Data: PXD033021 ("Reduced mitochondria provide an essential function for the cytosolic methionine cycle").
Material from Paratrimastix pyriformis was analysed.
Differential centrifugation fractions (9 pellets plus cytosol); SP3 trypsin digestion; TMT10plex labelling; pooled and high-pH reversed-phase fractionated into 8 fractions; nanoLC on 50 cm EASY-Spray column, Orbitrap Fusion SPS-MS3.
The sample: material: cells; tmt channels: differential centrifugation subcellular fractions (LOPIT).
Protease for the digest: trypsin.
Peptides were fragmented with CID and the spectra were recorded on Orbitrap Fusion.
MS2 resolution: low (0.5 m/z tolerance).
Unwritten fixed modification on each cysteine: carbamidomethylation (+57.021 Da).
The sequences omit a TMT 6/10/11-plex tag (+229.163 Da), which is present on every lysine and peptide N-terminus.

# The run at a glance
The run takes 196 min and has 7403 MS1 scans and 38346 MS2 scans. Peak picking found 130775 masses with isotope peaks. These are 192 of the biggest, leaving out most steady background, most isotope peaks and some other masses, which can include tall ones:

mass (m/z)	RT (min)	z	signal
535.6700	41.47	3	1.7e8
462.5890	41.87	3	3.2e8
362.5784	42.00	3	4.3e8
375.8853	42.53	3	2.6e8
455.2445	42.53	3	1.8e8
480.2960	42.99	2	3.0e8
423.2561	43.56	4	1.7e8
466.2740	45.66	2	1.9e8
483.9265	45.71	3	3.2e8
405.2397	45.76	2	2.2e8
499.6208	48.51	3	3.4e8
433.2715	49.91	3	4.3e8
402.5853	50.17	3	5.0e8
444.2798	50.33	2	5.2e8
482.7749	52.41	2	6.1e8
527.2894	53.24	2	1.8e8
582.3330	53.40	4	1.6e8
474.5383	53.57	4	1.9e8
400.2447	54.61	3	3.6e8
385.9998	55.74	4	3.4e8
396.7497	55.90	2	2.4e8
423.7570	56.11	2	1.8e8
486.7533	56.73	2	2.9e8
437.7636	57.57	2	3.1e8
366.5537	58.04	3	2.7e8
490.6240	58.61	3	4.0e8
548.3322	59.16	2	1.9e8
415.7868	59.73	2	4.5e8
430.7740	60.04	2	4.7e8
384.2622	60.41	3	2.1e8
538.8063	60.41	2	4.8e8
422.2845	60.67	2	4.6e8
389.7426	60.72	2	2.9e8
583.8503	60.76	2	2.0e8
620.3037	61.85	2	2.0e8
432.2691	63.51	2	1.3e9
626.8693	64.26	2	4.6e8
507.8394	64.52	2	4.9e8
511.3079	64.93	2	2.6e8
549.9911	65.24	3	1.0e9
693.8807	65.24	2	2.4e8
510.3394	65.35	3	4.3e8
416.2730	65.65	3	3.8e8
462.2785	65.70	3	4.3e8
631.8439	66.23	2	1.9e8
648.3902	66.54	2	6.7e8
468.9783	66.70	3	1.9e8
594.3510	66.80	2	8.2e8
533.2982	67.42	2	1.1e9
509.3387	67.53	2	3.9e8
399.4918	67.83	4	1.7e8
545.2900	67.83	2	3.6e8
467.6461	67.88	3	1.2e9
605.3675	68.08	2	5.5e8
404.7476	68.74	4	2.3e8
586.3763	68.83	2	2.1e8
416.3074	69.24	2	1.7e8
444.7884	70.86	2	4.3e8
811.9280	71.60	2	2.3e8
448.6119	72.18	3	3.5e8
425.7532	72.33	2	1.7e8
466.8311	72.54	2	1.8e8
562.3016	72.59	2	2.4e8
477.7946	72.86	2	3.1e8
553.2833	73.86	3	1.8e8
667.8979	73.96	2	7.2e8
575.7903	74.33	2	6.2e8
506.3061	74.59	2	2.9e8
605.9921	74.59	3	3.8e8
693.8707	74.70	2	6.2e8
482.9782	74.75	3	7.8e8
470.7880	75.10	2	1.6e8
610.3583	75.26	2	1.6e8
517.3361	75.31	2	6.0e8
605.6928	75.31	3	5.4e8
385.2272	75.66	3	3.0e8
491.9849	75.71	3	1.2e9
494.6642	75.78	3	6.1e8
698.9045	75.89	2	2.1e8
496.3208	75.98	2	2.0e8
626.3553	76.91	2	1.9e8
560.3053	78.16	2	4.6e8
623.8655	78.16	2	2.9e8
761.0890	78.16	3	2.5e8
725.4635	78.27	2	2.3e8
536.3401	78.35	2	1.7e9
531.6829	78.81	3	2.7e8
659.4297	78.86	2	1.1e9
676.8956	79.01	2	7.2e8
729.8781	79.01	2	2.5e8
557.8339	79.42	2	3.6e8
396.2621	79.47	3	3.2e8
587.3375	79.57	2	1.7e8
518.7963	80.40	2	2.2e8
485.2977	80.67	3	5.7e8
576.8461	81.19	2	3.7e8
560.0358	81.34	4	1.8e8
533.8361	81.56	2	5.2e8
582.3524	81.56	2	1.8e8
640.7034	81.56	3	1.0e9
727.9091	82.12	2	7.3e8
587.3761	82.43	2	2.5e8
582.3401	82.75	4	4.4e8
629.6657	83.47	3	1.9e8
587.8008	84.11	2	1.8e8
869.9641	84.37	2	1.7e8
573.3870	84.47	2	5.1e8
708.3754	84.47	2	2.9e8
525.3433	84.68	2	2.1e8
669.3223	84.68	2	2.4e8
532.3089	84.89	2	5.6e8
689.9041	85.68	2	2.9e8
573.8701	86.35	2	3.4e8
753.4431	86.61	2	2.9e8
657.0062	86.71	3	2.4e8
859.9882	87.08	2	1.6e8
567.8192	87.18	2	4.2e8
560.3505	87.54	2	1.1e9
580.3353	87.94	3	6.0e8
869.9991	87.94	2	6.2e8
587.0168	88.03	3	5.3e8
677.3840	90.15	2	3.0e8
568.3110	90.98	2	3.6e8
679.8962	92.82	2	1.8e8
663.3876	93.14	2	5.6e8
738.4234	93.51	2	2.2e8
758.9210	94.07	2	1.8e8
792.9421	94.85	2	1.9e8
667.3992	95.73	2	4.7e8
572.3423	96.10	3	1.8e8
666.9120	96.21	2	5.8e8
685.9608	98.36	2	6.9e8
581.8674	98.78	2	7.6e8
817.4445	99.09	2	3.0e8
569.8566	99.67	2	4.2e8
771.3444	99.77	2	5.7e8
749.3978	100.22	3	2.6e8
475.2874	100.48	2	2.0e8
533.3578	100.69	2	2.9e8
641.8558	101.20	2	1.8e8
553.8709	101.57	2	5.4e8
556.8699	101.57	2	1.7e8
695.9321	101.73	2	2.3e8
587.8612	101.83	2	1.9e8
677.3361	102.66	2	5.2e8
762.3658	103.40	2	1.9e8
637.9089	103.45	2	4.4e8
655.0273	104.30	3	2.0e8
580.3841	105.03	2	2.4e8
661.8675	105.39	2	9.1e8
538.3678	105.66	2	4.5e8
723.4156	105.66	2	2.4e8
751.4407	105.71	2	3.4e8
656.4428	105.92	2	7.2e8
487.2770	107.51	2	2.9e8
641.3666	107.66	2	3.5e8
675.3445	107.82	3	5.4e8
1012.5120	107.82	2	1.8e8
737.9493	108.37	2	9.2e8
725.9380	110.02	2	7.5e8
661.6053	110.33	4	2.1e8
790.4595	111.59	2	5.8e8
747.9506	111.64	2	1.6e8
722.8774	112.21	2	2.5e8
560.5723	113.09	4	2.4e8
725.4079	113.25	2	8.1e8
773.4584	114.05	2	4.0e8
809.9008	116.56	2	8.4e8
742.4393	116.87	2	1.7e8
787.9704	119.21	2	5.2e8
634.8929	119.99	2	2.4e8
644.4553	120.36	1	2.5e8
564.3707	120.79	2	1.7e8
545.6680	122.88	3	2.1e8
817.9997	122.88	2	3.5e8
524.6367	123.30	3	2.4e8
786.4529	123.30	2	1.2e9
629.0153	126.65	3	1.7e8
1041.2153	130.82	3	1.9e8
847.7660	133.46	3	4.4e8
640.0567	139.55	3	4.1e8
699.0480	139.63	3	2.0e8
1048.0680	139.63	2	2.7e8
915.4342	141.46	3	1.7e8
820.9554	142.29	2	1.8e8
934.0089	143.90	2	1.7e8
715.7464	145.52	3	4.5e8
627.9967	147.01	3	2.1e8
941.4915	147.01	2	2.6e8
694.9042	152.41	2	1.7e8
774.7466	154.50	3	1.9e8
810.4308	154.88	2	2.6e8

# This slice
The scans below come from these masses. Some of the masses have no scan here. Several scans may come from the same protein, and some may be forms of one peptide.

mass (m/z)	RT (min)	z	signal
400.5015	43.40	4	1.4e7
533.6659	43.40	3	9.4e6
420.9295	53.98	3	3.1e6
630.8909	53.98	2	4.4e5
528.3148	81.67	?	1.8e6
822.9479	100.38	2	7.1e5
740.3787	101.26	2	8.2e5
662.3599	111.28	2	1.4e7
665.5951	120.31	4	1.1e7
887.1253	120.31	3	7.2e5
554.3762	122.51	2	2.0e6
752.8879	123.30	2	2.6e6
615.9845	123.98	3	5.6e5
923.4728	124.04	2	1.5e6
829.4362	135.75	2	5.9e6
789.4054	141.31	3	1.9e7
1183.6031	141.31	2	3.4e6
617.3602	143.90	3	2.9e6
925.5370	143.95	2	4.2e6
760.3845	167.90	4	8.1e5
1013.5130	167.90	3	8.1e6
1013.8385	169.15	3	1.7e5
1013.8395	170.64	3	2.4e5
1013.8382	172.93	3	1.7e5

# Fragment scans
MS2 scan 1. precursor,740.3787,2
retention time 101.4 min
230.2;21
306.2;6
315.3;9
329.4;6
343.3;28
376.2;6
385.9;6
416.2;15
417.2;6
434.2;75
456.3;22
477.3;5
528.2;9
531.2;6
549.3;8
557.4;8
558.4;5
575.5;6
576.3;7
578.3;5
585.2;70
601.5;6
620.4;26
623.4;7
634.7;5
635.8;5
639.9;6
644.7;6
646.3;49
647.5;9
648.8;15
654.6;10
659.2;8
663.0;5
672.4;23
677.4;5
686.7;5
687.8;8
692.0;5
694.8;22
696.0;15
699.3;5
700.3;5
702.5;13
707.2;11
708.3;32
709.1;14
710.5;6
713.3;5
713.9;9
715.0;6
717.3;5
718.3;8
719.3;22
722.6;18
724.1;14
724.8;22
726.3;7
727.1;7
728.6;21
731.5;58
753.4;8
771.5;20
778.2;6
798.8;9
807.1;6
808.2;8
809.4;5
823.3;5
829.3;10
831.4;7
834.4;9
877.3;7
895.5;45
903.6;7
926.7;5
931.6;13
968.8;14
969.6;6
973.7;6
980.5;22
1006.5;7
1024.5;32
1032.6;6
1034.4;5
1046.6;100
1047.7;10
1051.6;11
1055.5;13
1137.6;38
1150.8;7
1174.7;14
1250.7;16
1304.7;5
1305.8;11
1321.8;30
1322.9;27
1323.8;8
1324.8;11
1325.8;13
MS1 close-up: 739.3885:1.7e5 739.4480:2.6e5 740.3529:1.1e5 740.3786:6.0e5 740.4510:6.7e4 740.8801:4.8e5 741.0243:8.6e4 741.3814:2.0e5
Peptide: unidentified

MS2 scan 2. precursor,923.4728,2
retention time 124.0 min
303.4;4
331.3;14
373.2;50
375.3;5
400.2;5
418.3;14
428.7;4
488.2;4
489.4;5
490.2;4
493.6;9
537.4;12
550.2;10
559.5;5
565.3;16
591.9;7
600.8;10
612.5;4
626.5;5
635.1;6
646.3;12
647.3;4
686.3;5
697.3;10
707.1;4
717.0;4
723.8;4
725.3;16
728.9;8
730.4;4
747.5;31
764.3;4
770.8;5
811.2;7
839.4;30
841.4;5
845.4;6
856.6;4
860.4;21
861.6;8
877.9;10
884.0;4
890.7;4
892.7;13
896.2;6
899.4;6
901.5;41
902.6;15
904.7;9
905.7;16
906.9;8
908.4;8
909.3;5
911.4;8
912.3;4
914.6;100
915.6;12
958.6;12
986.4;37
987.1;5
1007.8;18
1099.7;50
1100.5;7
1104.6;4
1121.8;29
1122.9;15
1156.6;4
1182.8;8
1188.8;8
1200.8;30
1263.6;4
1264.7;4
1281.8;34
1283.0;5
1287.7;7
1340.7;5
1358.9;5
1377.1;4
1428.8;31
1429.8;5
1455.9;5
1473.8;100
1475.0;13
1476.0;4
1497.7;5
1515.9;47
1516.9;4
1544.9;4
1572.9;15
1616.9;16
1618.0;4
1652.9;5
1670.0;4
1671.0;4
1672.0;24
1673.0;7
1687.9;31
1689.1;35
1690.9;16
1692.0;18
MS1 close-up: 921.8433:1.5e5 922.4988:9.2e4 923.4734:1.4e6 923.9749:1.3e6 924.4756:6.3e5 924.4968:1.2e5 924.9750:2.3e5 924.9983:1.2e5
Peptide: TSFCNFLTSADVVR
How sure: very strong
Fragment ions: y3 +VVR 373.2, y5 +AD 559.5, y6 +S 646.3, y7 +T 747.5, y8 +L 860.4, y9 +F 1007.8, y10 +N 1121.8, y11 +C 1281.8, y12 +F 1428.8, y13 +S 1515.9, b1 +T 331.3, b2 +S 418.3, b3 +F 565.3, b4 +C 725.3, b5 +N 839.4, b6 +F 986.4, b7 +L 1099.7, b8 +T 1200.8, b9 +S 1287.7, b10 +A 1358.9, b11 +D 1473.8, b12 +V 1572.9, b13 +V 1672.0, y7-17 730.4, y10-17 1104.6, y11-18 1263.6, y11-17 1264.7, y13-18 1497.7, b2-18 400.2, b8-18 1182.8, b10-18 1340.7, b11-18 1455.9, a1 303.4, a3 537.4, a4 697.3, a6 958.6, a12 1544.9, parent-18^2+ 914.6, y6 isotope 647.3, y8 isotope 861.6, b7 isotope 1100.5, y10 isotope 1122.9, y11 isotope 1283.0, y12 isotope 1429.8, b11 isotope 1475.0, y13 isotope 1516.9, b13 isotope 1673.0

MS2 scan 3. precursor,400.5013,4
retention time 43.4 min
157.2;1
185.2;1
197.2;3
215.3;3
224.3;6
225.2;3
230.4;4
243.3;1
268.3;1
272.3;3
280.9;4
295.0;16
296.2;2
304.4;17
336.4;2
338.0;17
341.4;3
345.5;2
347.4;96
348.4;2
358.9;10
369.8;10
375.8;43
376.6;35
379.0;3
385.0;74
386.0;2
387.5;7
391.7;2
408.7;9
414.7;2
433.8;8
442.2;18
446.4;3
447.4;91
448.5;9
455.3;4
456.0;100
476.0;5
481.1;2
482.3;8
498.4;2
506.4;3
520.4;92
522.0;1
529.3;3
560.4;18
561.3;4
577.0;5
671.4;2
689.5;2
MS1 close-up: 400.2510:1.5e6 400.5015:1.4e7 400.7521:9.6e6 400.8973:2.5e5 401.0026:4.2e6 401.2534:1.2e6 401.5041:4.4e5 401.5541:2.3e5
Peptide: KEGHELAK
How sure: very strong
Fragment ions: y2 +AK 447.4, y3 +L 560.4, y4 +E 689.5, y6^2+ +GH 442.2, b2^2+ +KE 358.9, b3^2+ +G 387.5, b4^2+ +H 456.0, b4^3+ 304.4, b5^2+ +E 520.4, b5^3+ 347.4, b6^2+ +L 577.0, b6^3+ 385.0, b7^3+ +A 408.7, y2 isotope 448.5, y3 isotope 561.3

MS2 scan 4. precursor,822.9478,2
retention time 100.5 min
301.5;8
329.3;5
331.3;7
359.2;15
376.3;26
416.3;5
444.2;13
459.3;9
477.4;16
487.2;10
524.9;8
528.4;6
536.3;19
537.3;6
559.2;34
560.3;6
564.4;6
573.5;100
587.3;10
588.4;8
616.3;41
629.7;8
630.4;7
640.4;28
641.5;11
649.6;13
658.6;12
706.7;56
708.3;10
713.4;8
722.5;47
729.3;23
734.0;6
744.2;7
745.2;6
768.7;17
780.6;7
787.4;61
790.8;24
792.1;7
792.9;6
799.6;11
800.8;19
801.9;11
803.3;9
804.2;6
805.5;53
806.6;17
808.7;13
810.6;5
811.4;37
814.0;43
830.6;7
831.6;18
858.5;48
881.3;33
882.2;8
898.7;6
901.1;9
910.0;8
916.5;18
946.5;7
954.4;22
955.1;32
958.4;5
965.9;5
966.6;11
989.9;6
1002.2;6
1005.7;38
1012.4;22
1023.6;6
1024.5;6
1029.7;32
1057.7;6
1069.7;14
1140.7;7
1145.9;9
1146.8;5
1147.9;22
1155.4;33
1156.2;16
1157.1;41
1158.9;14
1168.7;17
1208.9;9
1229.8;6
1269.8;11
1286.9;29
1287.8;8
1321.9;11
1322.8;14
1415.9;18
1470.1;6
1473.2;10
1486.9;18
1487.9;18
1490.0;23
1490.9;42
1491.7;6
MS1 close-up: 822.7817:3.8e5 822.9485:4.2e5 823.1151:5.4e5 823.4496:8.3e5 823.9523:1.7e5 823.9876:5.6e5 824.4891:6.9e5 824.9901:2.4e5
Peptide: EGAELEFYTK
How sure: very strong
Fragment ions: y1 +K 376.3, y2 +T 477.4, y3 +Y 640.4, y4 +F 787.4, y5 +E 916.5, y6 +L 1029.7, y7 +E 1158.9, y8 +A 1229.8, y9 +G 1286.9, b1 +E 359.2, b2 +G 416.3, b3 +A 487.2, b4 +E 616.3, b5 +L 729.3, b6 +E 858.5, b7 +F 1005.7, b8 +Y 1168.7, y5-18 898.7, a1 331.3, a6 830.6, a3 or y2-18 459.3, b9 or y9-17 1269.8, parent-18^2+ 814.0, y3 isotope 641.5, y9 isotope 1287.8

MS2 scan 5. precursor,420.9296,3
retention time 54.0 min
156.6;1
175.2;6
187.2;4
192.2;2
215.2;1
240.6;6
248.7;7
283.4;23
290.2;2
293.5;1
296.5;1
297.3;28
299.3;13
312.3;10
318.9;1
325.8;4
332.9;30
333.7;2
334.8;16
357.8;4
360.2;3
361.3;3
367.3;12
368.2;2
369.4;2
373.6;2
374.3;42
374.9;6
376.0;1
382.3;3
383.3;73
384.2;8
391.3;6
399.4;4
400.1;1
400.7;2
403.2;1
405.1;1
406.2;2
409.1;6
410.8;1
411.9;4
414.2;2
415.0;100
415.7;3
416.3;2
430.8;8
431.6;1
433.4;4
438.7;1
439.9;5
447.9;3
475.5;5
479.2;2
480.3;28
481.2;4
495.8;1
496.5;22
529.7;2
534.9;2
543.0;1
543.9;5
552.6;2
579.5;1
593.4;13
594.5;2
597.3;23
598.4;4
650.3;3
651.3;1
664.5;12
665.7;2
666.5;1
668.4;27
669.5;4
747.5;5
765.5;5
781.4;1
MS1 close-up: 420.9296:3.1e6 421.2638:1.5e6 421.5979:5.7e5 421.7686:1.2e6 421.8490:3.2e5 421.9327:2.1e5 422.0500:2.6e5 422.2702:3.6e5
Peptide: HLLATIAHR
How sure: very strong
Fragment ions: y1 +R 175.2, y2 +H 312.3, y3 +A 383.3, y4 +I 496.5, y4^2+ 248.7, y5 +T 597.3, y5^2+ 299.3, y6 +A 668.4, y6^2+ 334.8, y7^2+ +L 391.3, y8^2+ +L 447.9, b1 +H 367.3, b2 +L 480.3, b3 +L 593.4, b3^2+ 297.3, b4 +A 664.5, b4^2+ 332.9, b5 +T 765.5, b6^2+ +I 439.9, b7^2+ +A 475.5, b8^2+ +H 543.9, b5-18 747.5, b5-18^2+ 374.3, b6-18^2+ 430.8, parent-18^3+ 415.0, b1 isotope 368.2, y3 isotope 384.2, b2 isotope 481.2, b3 isotope 594.5, y5 isotope 598.4, y6 isotope 669.5

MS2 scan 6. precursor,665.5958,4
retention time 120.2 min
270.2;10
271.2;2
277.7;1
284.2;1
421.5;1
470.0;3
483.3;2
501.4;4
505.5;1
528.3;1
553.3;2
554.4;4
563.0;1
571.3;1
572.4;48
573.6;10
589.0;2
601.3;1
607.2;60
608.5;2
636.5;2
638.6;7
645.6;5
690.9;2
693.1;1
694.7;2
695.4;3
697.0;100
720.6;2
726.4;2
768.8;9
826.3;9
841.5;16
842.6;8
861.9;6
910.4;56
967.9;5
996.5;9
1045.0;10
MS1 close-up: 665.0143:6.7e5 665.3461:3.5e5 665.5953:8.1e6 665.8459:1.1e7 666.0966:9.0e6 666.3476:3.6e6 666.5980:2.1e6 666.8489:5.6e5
Peptide: VATAPGDPADFLVNGLEQHHWR
How sure: strong
Fragment ions: y10^2+ 638.6, y12^2+ +FL 768.8, y13^2+ +D 826.3, y15^2+ +PA 910.4, y15^3+ 607.2, y16^2+ +D 967.9, y16^3+ 645.6, y18^3+ +PG 697.0, y19^3+ +A 720.6, b3 +VAT 501.4, b4 +A 572.4, b6 +PG 726.4, b7 +D 841.5, b11^2+ 636.5, b3-18 483.3, b4-18 554.4, b4 isotope 573.6, b7 isotope 842.6

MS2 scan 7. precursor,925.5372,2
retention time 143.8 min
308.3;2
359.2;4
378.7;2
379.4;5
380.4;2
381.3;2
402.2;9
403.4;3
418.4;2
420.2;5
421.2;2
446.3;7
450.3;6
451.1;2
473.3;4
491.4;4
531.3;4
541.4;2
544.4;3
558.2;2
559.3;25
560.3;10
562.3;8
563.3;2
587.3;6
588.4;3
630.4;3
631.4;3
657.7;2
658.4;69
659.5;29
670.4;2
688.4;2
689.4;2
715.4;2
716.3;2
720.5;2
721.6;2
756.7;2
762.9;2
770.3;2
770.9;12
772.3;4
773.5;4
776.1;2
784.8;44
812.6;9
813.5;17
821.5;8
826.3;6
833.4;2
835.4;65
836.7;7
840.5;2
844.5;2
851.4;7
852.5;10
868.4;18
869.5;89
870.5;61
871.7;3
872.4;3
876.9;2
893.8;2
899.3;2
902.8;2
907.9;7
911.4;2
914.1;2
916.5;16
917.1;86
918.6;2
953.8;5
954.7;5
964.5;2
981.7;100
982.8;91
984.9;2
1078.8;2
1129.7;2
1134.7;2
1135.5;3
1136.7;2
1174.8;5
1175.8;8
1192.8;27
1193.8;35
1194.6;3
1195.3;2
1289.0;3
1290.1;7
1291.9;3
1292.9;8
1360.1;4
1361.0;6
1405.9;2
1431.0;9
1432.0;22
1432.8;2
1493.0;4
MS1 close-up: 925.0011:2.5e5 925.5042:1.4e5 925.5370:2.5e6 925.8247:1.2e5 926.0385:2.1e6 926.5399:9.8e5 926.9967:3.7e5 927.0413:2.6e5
Peptide: ESIVPLLPPIAAHTY
How sure: very strong
Fragment ions: y3 +HTY 420.2, y4 +A 491.4, y5 +A 562.3, y7 +PI 772.3, y8 +P 869.5, y11 +PLL 1192.8, y12 +V 1291.9, b1 +E 359.2, b2 +S 446.3, b3 +I 559.3, b4 +V 658.4, b6 +PL 868.4, b7 +L 981.7, b8 +P 1078.8, b9 +P 1175.8, b10 +I 1289.0, b11 +A 1360.1, b12 +A 1431.0, b13^2+ +H 784.8, b14^2+ +T 835.4, y3-18 402.2, y4-18 473.3, y5-18 544.4, y11-18 1174.8, b3-18 541.4, a3 531.3, a4 630.4, parent-18^2+ 916.5, b3 isotope 560.3, y5 isotope 563.3, b4 isotope 659.5, y8 isotope 870.5

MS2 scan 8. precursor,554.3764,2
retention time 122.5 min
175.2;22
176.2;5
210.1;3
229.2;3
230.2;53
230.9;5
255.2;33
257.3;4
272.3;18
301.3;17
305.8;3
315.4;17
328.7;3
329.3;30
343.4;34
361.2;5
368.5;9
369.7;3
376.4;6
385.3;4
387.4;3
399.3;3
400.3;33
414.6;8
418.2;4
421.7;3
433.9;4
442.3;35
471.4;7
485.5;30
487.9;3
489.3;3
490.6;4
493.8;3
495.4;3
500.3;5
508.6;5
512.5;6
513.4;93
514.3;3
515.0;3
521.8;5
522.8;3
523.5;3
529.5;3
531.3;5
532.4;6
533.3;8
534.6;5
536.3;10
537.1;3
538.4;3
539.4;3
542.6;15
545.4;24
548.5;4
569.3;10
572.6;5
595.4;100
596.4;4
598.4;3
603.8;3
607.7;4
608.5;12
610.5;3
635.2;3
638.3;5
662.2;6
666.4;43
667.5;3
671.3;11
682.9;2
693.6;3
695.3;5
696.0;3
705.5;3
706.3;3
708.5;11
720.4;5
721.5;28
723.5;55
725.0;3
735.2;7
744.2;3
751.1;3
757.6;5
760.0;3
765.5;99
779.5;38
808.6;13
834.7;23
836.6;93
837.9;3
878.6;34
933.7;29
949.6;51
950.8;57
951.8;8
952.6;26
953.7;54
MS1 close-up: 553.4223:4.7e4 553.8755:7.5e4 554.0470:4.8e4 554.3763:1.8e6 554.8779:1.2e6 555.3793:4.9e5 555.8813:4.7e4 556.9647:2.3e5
Peptide: LGIPLLPR
How sure: very strong
Fragment ions: y1 +R 175.2, y2 +P 272.3, y3 +L 385.3, y5 +PL 595.4, y6 +I 708.5, y7 +G 765.5, b1 +L 343.4, b2 +G 400.3, b3 +I 513.4, b4 +P 610.5, b5 +L 723.5, b6 +L 836.6, b7 +P 933.7, b3-18 495.4, b5-18 705.5, a1 315.4, a3 485.5, a6 808.6, parent-18^2+ 545.4, b3 isotope 514.3, y5 isotope 596.4

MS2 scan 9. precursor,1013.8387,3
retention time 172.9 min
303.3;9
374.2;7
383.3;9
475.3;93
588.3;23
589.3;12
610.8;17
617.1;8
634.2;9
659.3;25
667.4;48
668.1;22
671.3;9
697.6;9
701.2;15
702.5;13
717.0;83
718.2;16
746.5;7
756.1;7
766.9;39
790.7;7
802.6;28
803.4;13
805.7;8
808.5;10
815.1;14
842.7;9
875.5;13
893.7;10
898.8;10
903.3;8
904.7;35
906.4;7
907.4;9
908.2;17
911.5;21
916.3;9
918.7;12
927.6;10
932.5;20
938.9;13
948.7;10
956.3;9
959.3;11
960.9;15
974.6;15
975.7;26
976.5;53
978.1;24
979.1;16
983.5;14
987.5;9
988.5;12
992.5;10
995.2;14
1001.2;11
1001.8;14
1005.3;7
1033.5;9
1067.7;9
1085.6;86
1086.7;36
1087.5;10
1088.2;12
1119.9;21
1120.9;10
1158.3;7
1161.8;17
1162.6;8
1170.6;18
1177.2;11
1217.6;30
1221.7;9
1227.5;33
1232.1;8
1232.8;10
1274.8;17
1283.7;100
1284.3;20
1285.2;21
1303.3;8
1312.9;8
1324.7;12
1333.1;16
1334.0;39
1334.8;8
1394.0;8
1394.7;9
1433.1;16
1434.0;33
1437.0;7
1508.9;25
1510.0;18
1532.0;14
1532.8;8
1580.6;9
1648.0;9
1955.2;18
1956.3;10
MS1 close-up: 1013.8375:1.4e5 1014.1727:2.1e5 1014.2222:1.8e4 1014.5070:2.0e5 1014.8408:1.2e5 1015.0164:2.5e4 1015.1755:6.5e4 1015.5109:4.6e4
Peptide: no reliable match

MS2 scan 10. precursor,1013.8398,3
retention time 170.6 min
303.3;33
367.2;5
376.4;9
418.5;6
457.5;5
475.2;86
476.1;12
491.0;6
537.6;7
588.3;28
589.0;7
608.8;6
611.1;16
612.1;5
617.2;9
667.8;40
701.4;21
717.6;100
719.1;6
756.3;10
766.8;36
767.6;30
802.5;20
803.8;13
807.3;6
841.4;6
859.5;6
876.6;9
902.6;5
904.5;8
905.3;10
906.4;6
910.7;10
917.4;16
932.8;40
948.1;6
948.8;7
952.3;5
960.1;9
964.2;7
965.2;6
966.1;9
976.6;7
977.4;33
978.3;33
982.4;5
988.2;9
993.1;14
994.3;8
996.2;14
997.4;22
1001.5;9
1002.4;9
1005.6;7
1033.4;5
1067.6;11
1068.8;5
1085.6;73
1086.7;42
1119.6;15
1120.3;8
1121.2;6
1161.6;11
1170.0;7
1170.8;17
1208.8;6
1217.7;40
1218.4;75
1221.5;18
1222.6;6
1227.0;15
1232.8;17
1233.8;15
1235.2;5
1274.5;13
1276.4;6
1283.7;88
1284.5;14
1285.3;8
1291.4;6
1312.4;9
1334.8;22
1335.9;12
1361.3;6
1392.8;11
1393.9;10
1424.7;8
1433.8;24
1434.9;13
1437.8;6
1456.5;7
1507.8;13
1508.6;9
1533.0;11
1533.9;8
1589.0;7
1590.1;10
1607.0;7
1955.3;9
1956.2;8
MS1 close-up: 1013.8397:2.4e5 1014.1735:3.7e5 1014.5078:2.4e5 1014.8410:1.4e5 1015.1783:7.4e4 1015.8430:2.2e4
Peptide: GPFQ[Deamidated]SETPFLVVDCFPDATLIGDQR
How sure: strong
Fragment ions: y2 +QR 303.3, y4 +GD 475.2, y5 +I 588.3, y6 +L 701.4, y7 +T 802.5, y10 +PDA 1085.6, y11 +F 1232.8, y11^2+ 617.2, y12 +C 1392.8, y13 +D 1507.8, y14 +V 1607.0, y14^2+ 803.8, b6 876.6, b7 +T 977.4, b9 +PF 1221.5, b10 +L 1334.8, b10^2+ 667.8, b11 +V 1433.8, b11^2+ 717.6, b12 +V 1533.0, b12^2+ 766.8, b14^2+ +DC 904.5, b15^2+ +F 978.3, b18^2+ +PDA 1119.6, b19^2+ +T 1170.0, b20^2+ +L 1227.0, y10-18 1067.6, b6-17 859.5, b20-18^2+ 1217.7, y4 isotope 476.1, y10-18 isotope 1068.8, y10 isotope 1086.7, b9 isotope 1222.6, y11 isotope 1233.8, b10 isotope 1335.9, y12 isotope 1393.9, b11 isotope 1434.9, y13 isotope 1508.6, b12 isotope 1533.9

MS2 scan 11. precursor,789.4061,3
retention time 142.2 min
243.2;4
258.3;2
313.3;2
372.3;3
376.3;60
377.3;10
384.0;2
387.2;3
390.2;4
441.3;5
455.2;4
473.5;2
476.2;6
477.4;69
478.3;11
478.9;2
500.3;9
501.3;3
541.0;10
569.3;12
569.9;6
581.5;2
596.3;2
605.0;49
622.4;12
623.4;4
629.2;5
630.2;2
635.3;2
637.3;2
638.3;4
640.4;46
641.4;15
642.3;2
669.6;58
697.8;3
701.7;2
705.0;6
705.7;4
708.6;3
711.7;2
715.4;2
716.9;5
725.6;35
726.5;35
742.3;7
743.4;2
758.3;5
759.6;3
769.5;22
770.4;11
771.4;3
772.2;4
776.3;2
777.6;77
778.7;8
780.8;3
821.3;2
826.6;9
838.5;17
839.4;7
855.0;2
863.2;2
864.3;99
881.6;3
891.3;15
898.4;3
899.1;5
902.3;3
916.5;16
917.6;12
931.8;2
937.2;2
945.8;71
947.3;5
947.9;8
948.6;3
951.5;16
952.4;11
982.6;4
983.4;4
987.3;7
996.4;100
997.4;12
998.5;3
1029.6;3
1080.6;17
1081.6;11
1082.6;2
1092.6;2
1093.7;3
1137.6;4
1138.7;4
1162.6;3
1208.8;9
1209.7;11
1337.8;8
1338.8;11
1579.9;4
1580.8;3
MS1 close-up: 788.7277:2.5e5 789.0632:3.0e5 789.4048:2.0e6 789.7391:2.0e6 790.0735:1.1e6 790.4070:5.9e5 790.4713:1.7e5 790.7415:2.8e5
Compared with scan 4, the neutral mass is about 721.32 Da heavier. Recurring here: that scan's y1, y2, y3, y5 and y6. Shifted by that mass: scan 4's b1 to 1080.6 (b7 here), b2 to 1137.6 (b8 here), b3 to 1208.8 (b9 here), b4 to 1337.8 (b10 here), b6 to 1579.9 (b12 here).
Peptide: CDGYILEGAELEFYTK
How sure: very strong
Fragment ions: y1 +K 376.3, y2 +T 477.4, y3 +Y 640.4, y5 +EF 916.5, y6 +L 1029.6, y10^2+ 708.6, y14^2+ 931.8, b1 +C 390.2, b5 838.5, b6 +L 951.5, b7 +E 1080.6, b7^2+ 541.0, b8 +G 1137.6, b8^2+ 569.3, b9 +A 1208.8, b9^2+ 605.0, b10 +E 1337.8, b10^2+ 669.6, b11^2+ +L 725.6, b12 +E 1579.9, b13^2+ +F 864.3, b14^2+ +Y 945.8, b15^2+ +T 996.4, y3-18 622.4, y4-18 769.5, b11-18^2+ 716.9, b13-18^2+ 855.0, y1 isotope 377.3, y2 isotope 478.3, y3 isotope 641.4, y4-18 isotope 770.4, b5 isotope 839.4, y5 isotope 917.6, b6 isotope 952.4, b7 isotope 1081.6, b8 isotope 1138.7, b12 isotope 1580.8

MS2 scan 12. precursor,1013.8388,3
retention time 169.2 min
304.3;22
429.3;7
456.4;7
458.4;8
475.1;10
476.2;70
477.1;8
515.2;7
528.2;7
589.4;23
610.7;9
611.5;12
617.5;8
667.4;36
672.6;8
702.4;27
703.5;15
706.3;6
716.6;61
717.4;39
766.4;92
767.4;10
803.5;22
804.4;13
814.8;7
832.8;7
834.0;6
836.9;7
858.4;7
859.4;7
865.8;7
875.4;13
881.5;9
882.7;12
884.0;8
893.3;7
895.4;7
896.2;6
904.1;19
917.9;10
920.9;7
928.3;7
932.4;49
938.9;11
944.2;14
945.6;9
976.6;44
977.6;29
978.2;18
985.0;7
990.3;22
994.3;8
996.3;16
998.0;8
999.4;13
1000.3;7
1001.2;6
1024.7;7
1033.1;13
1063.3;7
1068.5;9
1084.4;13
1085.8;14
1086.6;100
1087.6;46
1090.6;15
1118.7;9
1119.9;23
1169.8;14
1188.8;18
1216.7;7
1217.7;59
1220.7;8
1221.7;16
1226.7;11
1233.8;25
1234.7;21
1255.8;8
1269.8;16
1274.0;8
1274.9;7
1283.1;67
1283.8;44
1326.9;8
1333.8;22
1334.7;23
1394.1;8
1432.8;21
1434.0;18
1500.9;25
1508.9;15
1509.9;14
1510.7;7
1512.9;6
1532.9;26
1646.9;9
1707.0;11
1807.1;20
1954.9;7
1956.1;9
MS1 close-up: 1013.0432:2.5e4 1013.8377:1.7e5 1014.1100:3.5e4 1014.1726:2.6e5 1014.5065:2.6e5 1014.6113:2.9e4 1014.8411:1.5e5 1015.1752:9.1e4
Same precursor as scan 10. A modification may sit on another residue here, which would move the fragments between the two sites. Shared peaks include that scan's b10^2+, b12^2+, b14^2+, b19^2+ and y11^2+.
Peptide: GPFQSETPFLVVDCFPDATLIGDQ[Deamidated]R
How sure: very strong
Fragment ions: y2 +Q[Deamidated]R 304.3, y4 +GD 476.2, y5 +I 589.4, y6 +L 702.4, y7 +T 803.5, y10 +PDA 1086.6, y11 +F 1233.8, y11^2+ 617.5, y13 +DC 1508.9, y15 +VV 1707.0, b6 875.4, b7 +T 976.6, b9 +PF 1220.7, b10 +L 1333.8, b10^2+ 667.4, b11 +V 1432.8, b12^2+ +V 766.4, b13 +D 1646.9, b14 +C 1807.1, b14^2+ 904.1, b19^2+ 1169.8, b21^2+ +LI 1283.1, y10-18 1068.5, y11-17 1216.7, b6-17 858.4, y4 isotope 477.1, y6 isotope 703.5, y10 isotope 1087.6, y11 isotope 1234.7, b11 isotope 1434.0, y13 isotope 1509.9

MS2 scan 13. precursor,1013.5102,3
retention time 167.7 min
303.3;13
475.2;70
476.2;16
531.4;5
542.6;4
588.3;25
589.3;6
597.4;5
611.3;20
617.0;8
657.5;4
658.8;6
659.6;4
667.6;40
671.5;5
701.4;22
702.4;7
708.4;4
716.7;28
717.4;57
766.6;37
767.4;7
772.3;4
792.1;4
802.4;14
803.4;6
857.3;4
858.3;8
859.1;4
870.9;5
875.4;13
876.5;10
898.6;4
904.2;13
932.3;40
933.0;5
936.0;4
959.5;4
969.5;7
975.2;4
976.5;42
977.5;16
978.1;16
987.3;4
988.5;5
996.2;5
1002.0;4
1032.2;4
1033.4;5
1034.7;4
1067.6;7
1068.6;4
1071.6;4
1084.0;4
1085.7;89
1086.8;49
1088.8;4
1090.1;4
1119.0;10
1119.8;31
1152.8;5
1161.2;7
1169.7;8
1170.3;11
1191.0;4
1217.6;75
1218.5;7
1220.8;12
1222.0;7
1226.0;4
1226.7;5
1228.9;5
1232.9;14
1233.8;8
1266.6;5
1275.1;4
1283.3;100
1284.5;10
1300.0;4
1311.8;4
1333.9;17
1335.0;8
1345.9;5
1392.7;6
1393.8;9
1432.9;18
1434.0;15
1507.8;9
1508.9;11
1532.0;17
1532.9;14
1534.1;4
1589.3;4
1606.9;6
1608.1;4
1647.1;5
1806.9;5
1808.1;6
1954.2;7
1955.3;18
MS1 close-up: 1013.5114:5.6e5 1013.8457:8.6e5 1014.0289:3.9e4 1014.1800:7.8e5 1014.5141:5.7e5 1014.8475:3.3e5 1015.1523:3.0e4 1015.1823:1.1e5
Compared with scan 12, the neutral mass is about 0.99 Da lighter. The peaks in common include that scan's b7, b9, b10, b10^2+, b12^2+, b14, b14^2+ and b19^2+.
Peptide: GPFQSETPFLVVDCFPDATLIGDQR
How sure: very strong
Fragment ions: y2 +QR 303.3, y4 +GD 475.2, y5 +I 588.3, y6 +L 701.4, y7 +T 802.4, y9 +DA 988.5, y10 +P 1085.7, y11 +F 1232.9, y11^2+ 617.0, y12 +C 1392.7, y13 +D 1507.8, y14 +V 1606.9, y18^2+ 1032.2, b3 +GPF 531.4, b6 +QSE 875.4, b7 +T 976.5, b9 +PF 1220.8, b10 +L 1333.9, b10^2+ 667.6, b12 +VV 1532.0, b12^2+ 766.6, b14 +DC 1806.9, b14^2+ 904.2, b15 +F 1954.2, b18^2+ +PDA 1119.0, b19^2+ +T 1169.7, y10-18 1067.6, b7-17 959.5, b20-18^2+ 1217.6, b11 or b24^2+ 1432.9, y4 isotope 476.2, y5 isotope 589.3, y6 isotope 702.4, y7 isotope 803.4, y10 isotope 1086.8, b9 isotope 1222.0, y11 isotope 1233.8, b10 isotope 1335.0, y13 isotope 1508.9, b12 isotope 1532.9, b14 isotope 1808.1

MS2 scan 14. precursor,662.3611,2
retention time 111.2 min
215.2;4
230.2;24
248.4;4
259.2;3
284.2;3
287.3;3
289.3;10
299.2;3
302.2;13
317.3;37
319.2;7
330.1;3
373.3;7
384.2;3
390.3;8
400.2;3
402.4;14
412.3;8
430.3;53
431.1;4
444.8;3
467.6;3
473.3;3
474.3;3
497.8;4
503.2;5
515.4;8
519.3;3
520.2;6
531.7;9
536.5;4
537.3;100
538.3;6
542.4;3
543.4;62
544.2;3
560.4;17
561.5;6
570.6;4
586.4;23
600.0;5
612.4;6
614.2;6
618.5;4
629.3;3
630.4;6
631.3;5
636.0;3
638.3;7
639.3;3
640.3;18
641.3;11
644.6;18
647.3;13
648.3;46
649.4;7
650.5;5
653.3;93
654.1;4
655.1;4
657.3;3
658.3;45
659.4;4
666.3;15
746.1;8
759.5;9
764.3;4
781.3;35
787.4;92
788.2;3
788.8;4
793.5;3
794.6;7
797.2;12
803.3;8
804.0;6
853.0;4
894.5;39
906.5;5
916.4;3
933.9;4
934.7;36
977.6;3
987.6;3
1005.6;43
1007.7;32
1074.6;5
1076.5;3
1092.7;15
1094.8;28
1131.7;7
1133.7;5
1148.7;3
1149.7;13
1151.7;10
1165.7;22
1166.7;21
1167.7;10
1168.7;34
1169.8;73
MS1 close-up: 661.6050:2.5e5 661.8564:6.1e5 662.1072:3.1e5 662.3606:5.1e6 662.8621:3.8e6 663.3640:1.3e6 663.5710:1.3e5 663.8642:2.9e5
Peptide: SLLDQ[Deamidated]FASGR
How sure: very strong
Fragment ions: y3 +SGR 319.2, y4 +A 390.3, y5 +F 537.3, y6 +Q[Deamidated] 666.3, y7 +D 781.3, y8 +L 894.5, y9 +L 1007.7, b1 +S 317.3, b2 +L 430.3, b3 +L 543.4, b4 +D 658.3, b5 +Q[Deamidated] 787.4, b6 +F 934.7, b7 +A 1005.6, b8 +S 1092.7, b9 +G 1149.7, y3-17 302.2, y4-17 373.3, y5-18 519.3, y5-17 520.2, y7-17 764.3, b2-18 412.3, b4-18 640.3, b7-18 987.6, b8-18 1074.6, b9-18 1131.7, a1 289.3, a2 402.4, a3 515.4, a4 630.4, a5 759.5, parent-18^2+ 653.3, b2 isotope 431.1, y5 isotope 538.3, b3 isotope 544.2, b4 isotope 659.4, b5 isotope 788.2

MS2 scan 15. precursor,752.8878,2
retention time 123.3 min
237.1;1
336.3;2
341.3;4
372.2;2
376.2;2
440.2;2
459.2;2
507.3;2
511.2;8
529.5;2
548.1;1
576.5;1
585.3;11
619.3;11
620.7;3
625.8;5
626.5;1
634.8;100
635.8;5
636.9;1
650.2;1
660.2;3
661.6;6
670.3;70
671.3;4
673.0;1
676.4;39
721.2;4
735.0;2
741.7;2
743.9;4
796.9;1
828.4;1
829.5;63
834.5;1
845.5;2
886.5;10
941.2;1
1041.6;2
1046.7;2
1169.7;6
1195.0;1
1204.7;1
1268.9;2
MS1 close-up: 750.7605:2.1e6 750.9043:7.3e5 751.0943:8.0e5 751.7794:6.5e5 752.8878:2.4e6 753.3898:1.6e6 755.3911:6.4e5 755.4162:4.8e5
Peptide: AASCPLPDQVAF
How sure: very strong
Fragment ions: y3 +VAF 336.3, y6 +PDQ 676.4, y8 +PL 886.5, b2 +AA 372.2, b3 +S 459.2, b4 +C 619.3, b6 +PL 829.5, b9 +PDQ 1169.7, b10 +V 1268.9, parent-18^2+ 743.9

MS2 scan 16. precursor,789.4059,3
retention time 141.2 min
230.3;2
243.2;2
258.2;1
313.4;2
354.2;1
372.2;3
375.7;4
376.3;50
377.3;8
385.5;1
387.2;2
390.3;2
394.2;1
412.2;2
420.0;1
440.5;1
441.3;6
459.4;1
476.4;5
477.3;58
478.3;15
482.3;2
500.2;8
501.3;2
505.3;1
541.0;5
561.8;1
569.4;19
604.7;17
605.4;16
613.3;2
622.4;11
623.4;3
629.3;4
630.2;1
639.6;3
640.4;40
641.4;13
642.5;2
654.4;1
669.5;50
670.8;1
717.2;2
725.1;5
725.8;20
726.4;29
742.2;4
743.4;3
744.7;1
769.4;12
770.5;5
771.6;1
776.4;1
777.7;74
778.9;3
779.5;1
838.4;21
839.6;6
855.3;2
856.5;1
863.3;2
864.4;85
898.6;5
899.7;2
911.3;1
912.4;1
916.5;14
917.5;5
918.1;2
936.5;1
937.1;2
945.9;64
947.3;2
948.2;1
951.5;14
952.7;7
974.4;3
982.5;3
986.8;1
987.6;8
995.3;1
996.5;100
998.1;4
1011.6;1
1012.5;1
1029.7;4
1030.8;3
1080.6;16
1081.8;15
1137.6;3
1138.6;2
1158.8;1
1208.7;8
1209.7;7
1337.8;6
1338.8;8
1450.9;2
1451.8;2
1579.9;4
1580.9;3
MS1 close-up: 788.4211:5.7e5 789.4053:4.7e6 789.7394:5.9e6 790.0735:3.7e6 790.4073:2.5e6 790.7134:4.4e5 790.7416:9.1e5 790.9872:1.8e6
Same precursor as scan 11. The peaks in common include that scan's b11^2+, b12, b13^2+, b14^2+, y1, y3, y5 and y6.
Peptide: CDGYILEGAELEFYTK
How sure: very strong
Fragment ions: y1 +K 376.3, y3 +YT 640.4, y5 +EF 916.5, y6 +L 1029.7, b5 838.4, b6 +L 951.5, b7 +E 1080.6, b8 +G 1137.6, b8^2+ 569.4, b9 +A 1208.7, b9^2+ 604.7, b10 +E 1337.8, b10^2+ 669.5, b11 +L 1450.9, b11^2+ 725.8, b12 +E 1579.9, b13^2+ +F 864.4, b14^2+ +Y 945.9, y3-18 622.4, y5-18 898.6, y2 or a2 477.3, y1 isotope 377.3, y3 isotope 641.4, b5 isotope 839.6, y5-18 isotope 899.7, y5 isotope 917.5, b6 isotope 952.7, y6 isotope 1030.8, b8 isotope 1138.6, b9 isotope 1209.7, b12 isotope 1580.9

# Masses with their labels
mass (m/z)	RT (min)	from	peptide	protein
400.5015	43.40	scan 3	KEGHELAK	40S ribosomal protein S8 (A0ABQ8UH82)
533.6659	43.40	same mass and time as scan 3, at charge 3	KEGHELAK	40S ribosomal protein S8 (A0ABQ8UH82)
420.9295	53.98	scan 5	HLLATIAHR	40S ribosomal protein S8 (A0ABQ8UH82)
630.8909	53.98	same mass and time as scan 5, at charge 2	HLLATIAHR	40S ribosomal protein S8 (A0ABQ8UH82)
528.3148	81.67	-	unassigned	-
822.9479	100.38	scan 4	EGAELEFYTK	40S ribosomal protein S8 (A0ABQ8UH82)
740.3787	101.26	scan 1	unassigned	-
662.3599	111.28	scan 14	SLLDQ[Deamidated]FASGR	40S ribosomal protein S8 (A0ABQ8UH82)
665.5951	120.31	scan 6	VATAPGDPADFLVNGLEQHHWR	Nudix hydrolase domain-containing protein (A0ABQ8UFN4)
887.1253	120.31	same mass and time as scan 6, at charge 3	VATAPGDPADFLVNGLEQHHWR	Nudix hydrolase domain-containing protein (A0ABQ8UFN4)
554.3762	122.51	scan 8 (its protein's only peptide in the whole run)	LGIPLLPR	serine O-acetyltransferase (A0ABQ8UQC2) (rests on one peptide)
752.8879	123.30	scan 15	AASCPLPDQVAF	Nudix hydrolase domain-containing protein (A0ABQ8UFN4)
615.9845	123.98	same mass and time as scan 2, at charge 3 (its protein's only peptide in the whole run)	TSFCNFLTSADVVR	G domain-containing protein (A0ABQ8UT84) (rests on one peptide)
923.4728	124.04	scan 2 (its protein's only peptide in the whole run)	TSFCNFLTSADVVR	G domain-containing protein (A0ABQ8UT84) (rests on one peptide)
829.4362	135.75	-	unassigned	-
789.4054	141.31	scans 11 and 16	CDGYILEGAELEFYTK	40S ribosomal protein S8 (A0ABQ8UH82)
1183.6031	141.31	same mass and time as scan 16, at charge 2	CDGYILEGAELEFYTK	40S ribosomal protein S8 (A0ABQ8UH82)
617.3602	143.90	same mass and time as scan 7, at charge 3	ESIVPLLPPIAAHTY	Nudix hydrolase domain-containing protein (A0ABQ8UFN4)
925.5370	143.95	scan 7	ESIVPLLPPIAAHTY	Nudix hydrolase domain-containing protein (A0ABQ8UFN4)
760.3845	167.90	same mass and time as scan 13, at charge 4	GPFQSETPFLVVDCFPDATLIGDQR	Nudix hydrolase domain-containing protein (A0ABQ8UFN4)
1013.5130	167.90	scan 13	GPFQSETPFLVVDCFPDATLIGDQR	Nudix hydrolase domain-containing protein (A0ABQ8UFN4)
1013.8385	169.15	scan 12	GPFQSETPFLVVDCFPDATLIGDQ[Deamidated]R	Nudix hydrolase domain-containing protein (A0ABQ8UFN4)
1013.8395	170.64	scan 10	GPFQ[Deamidated]SETPFLVVDCFPDATLIGDQR	Nudix hydrolase domain-containing protein (A0ABQ8UFN4)
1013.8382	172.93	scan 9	unassigned	-

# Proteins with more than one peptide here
- Scans 3, 4, 5, 11, 14 and 16: 5 peptides of 40S ribosomal protein S8 (PAPYR_8712, A0ABQ8UH82). These scans cover residues 148-174 and 189-204 of its 214 residues.
- Scans 6, 7, 10, 12, 13 and 15: 4 peptides of Nudix hydrolase domain-containing protein (PAPYR_6204, A0ABQ8UFN4). These scans cover residues 16-40, 180-191, 200-214 and 250-271 of its 369 residues.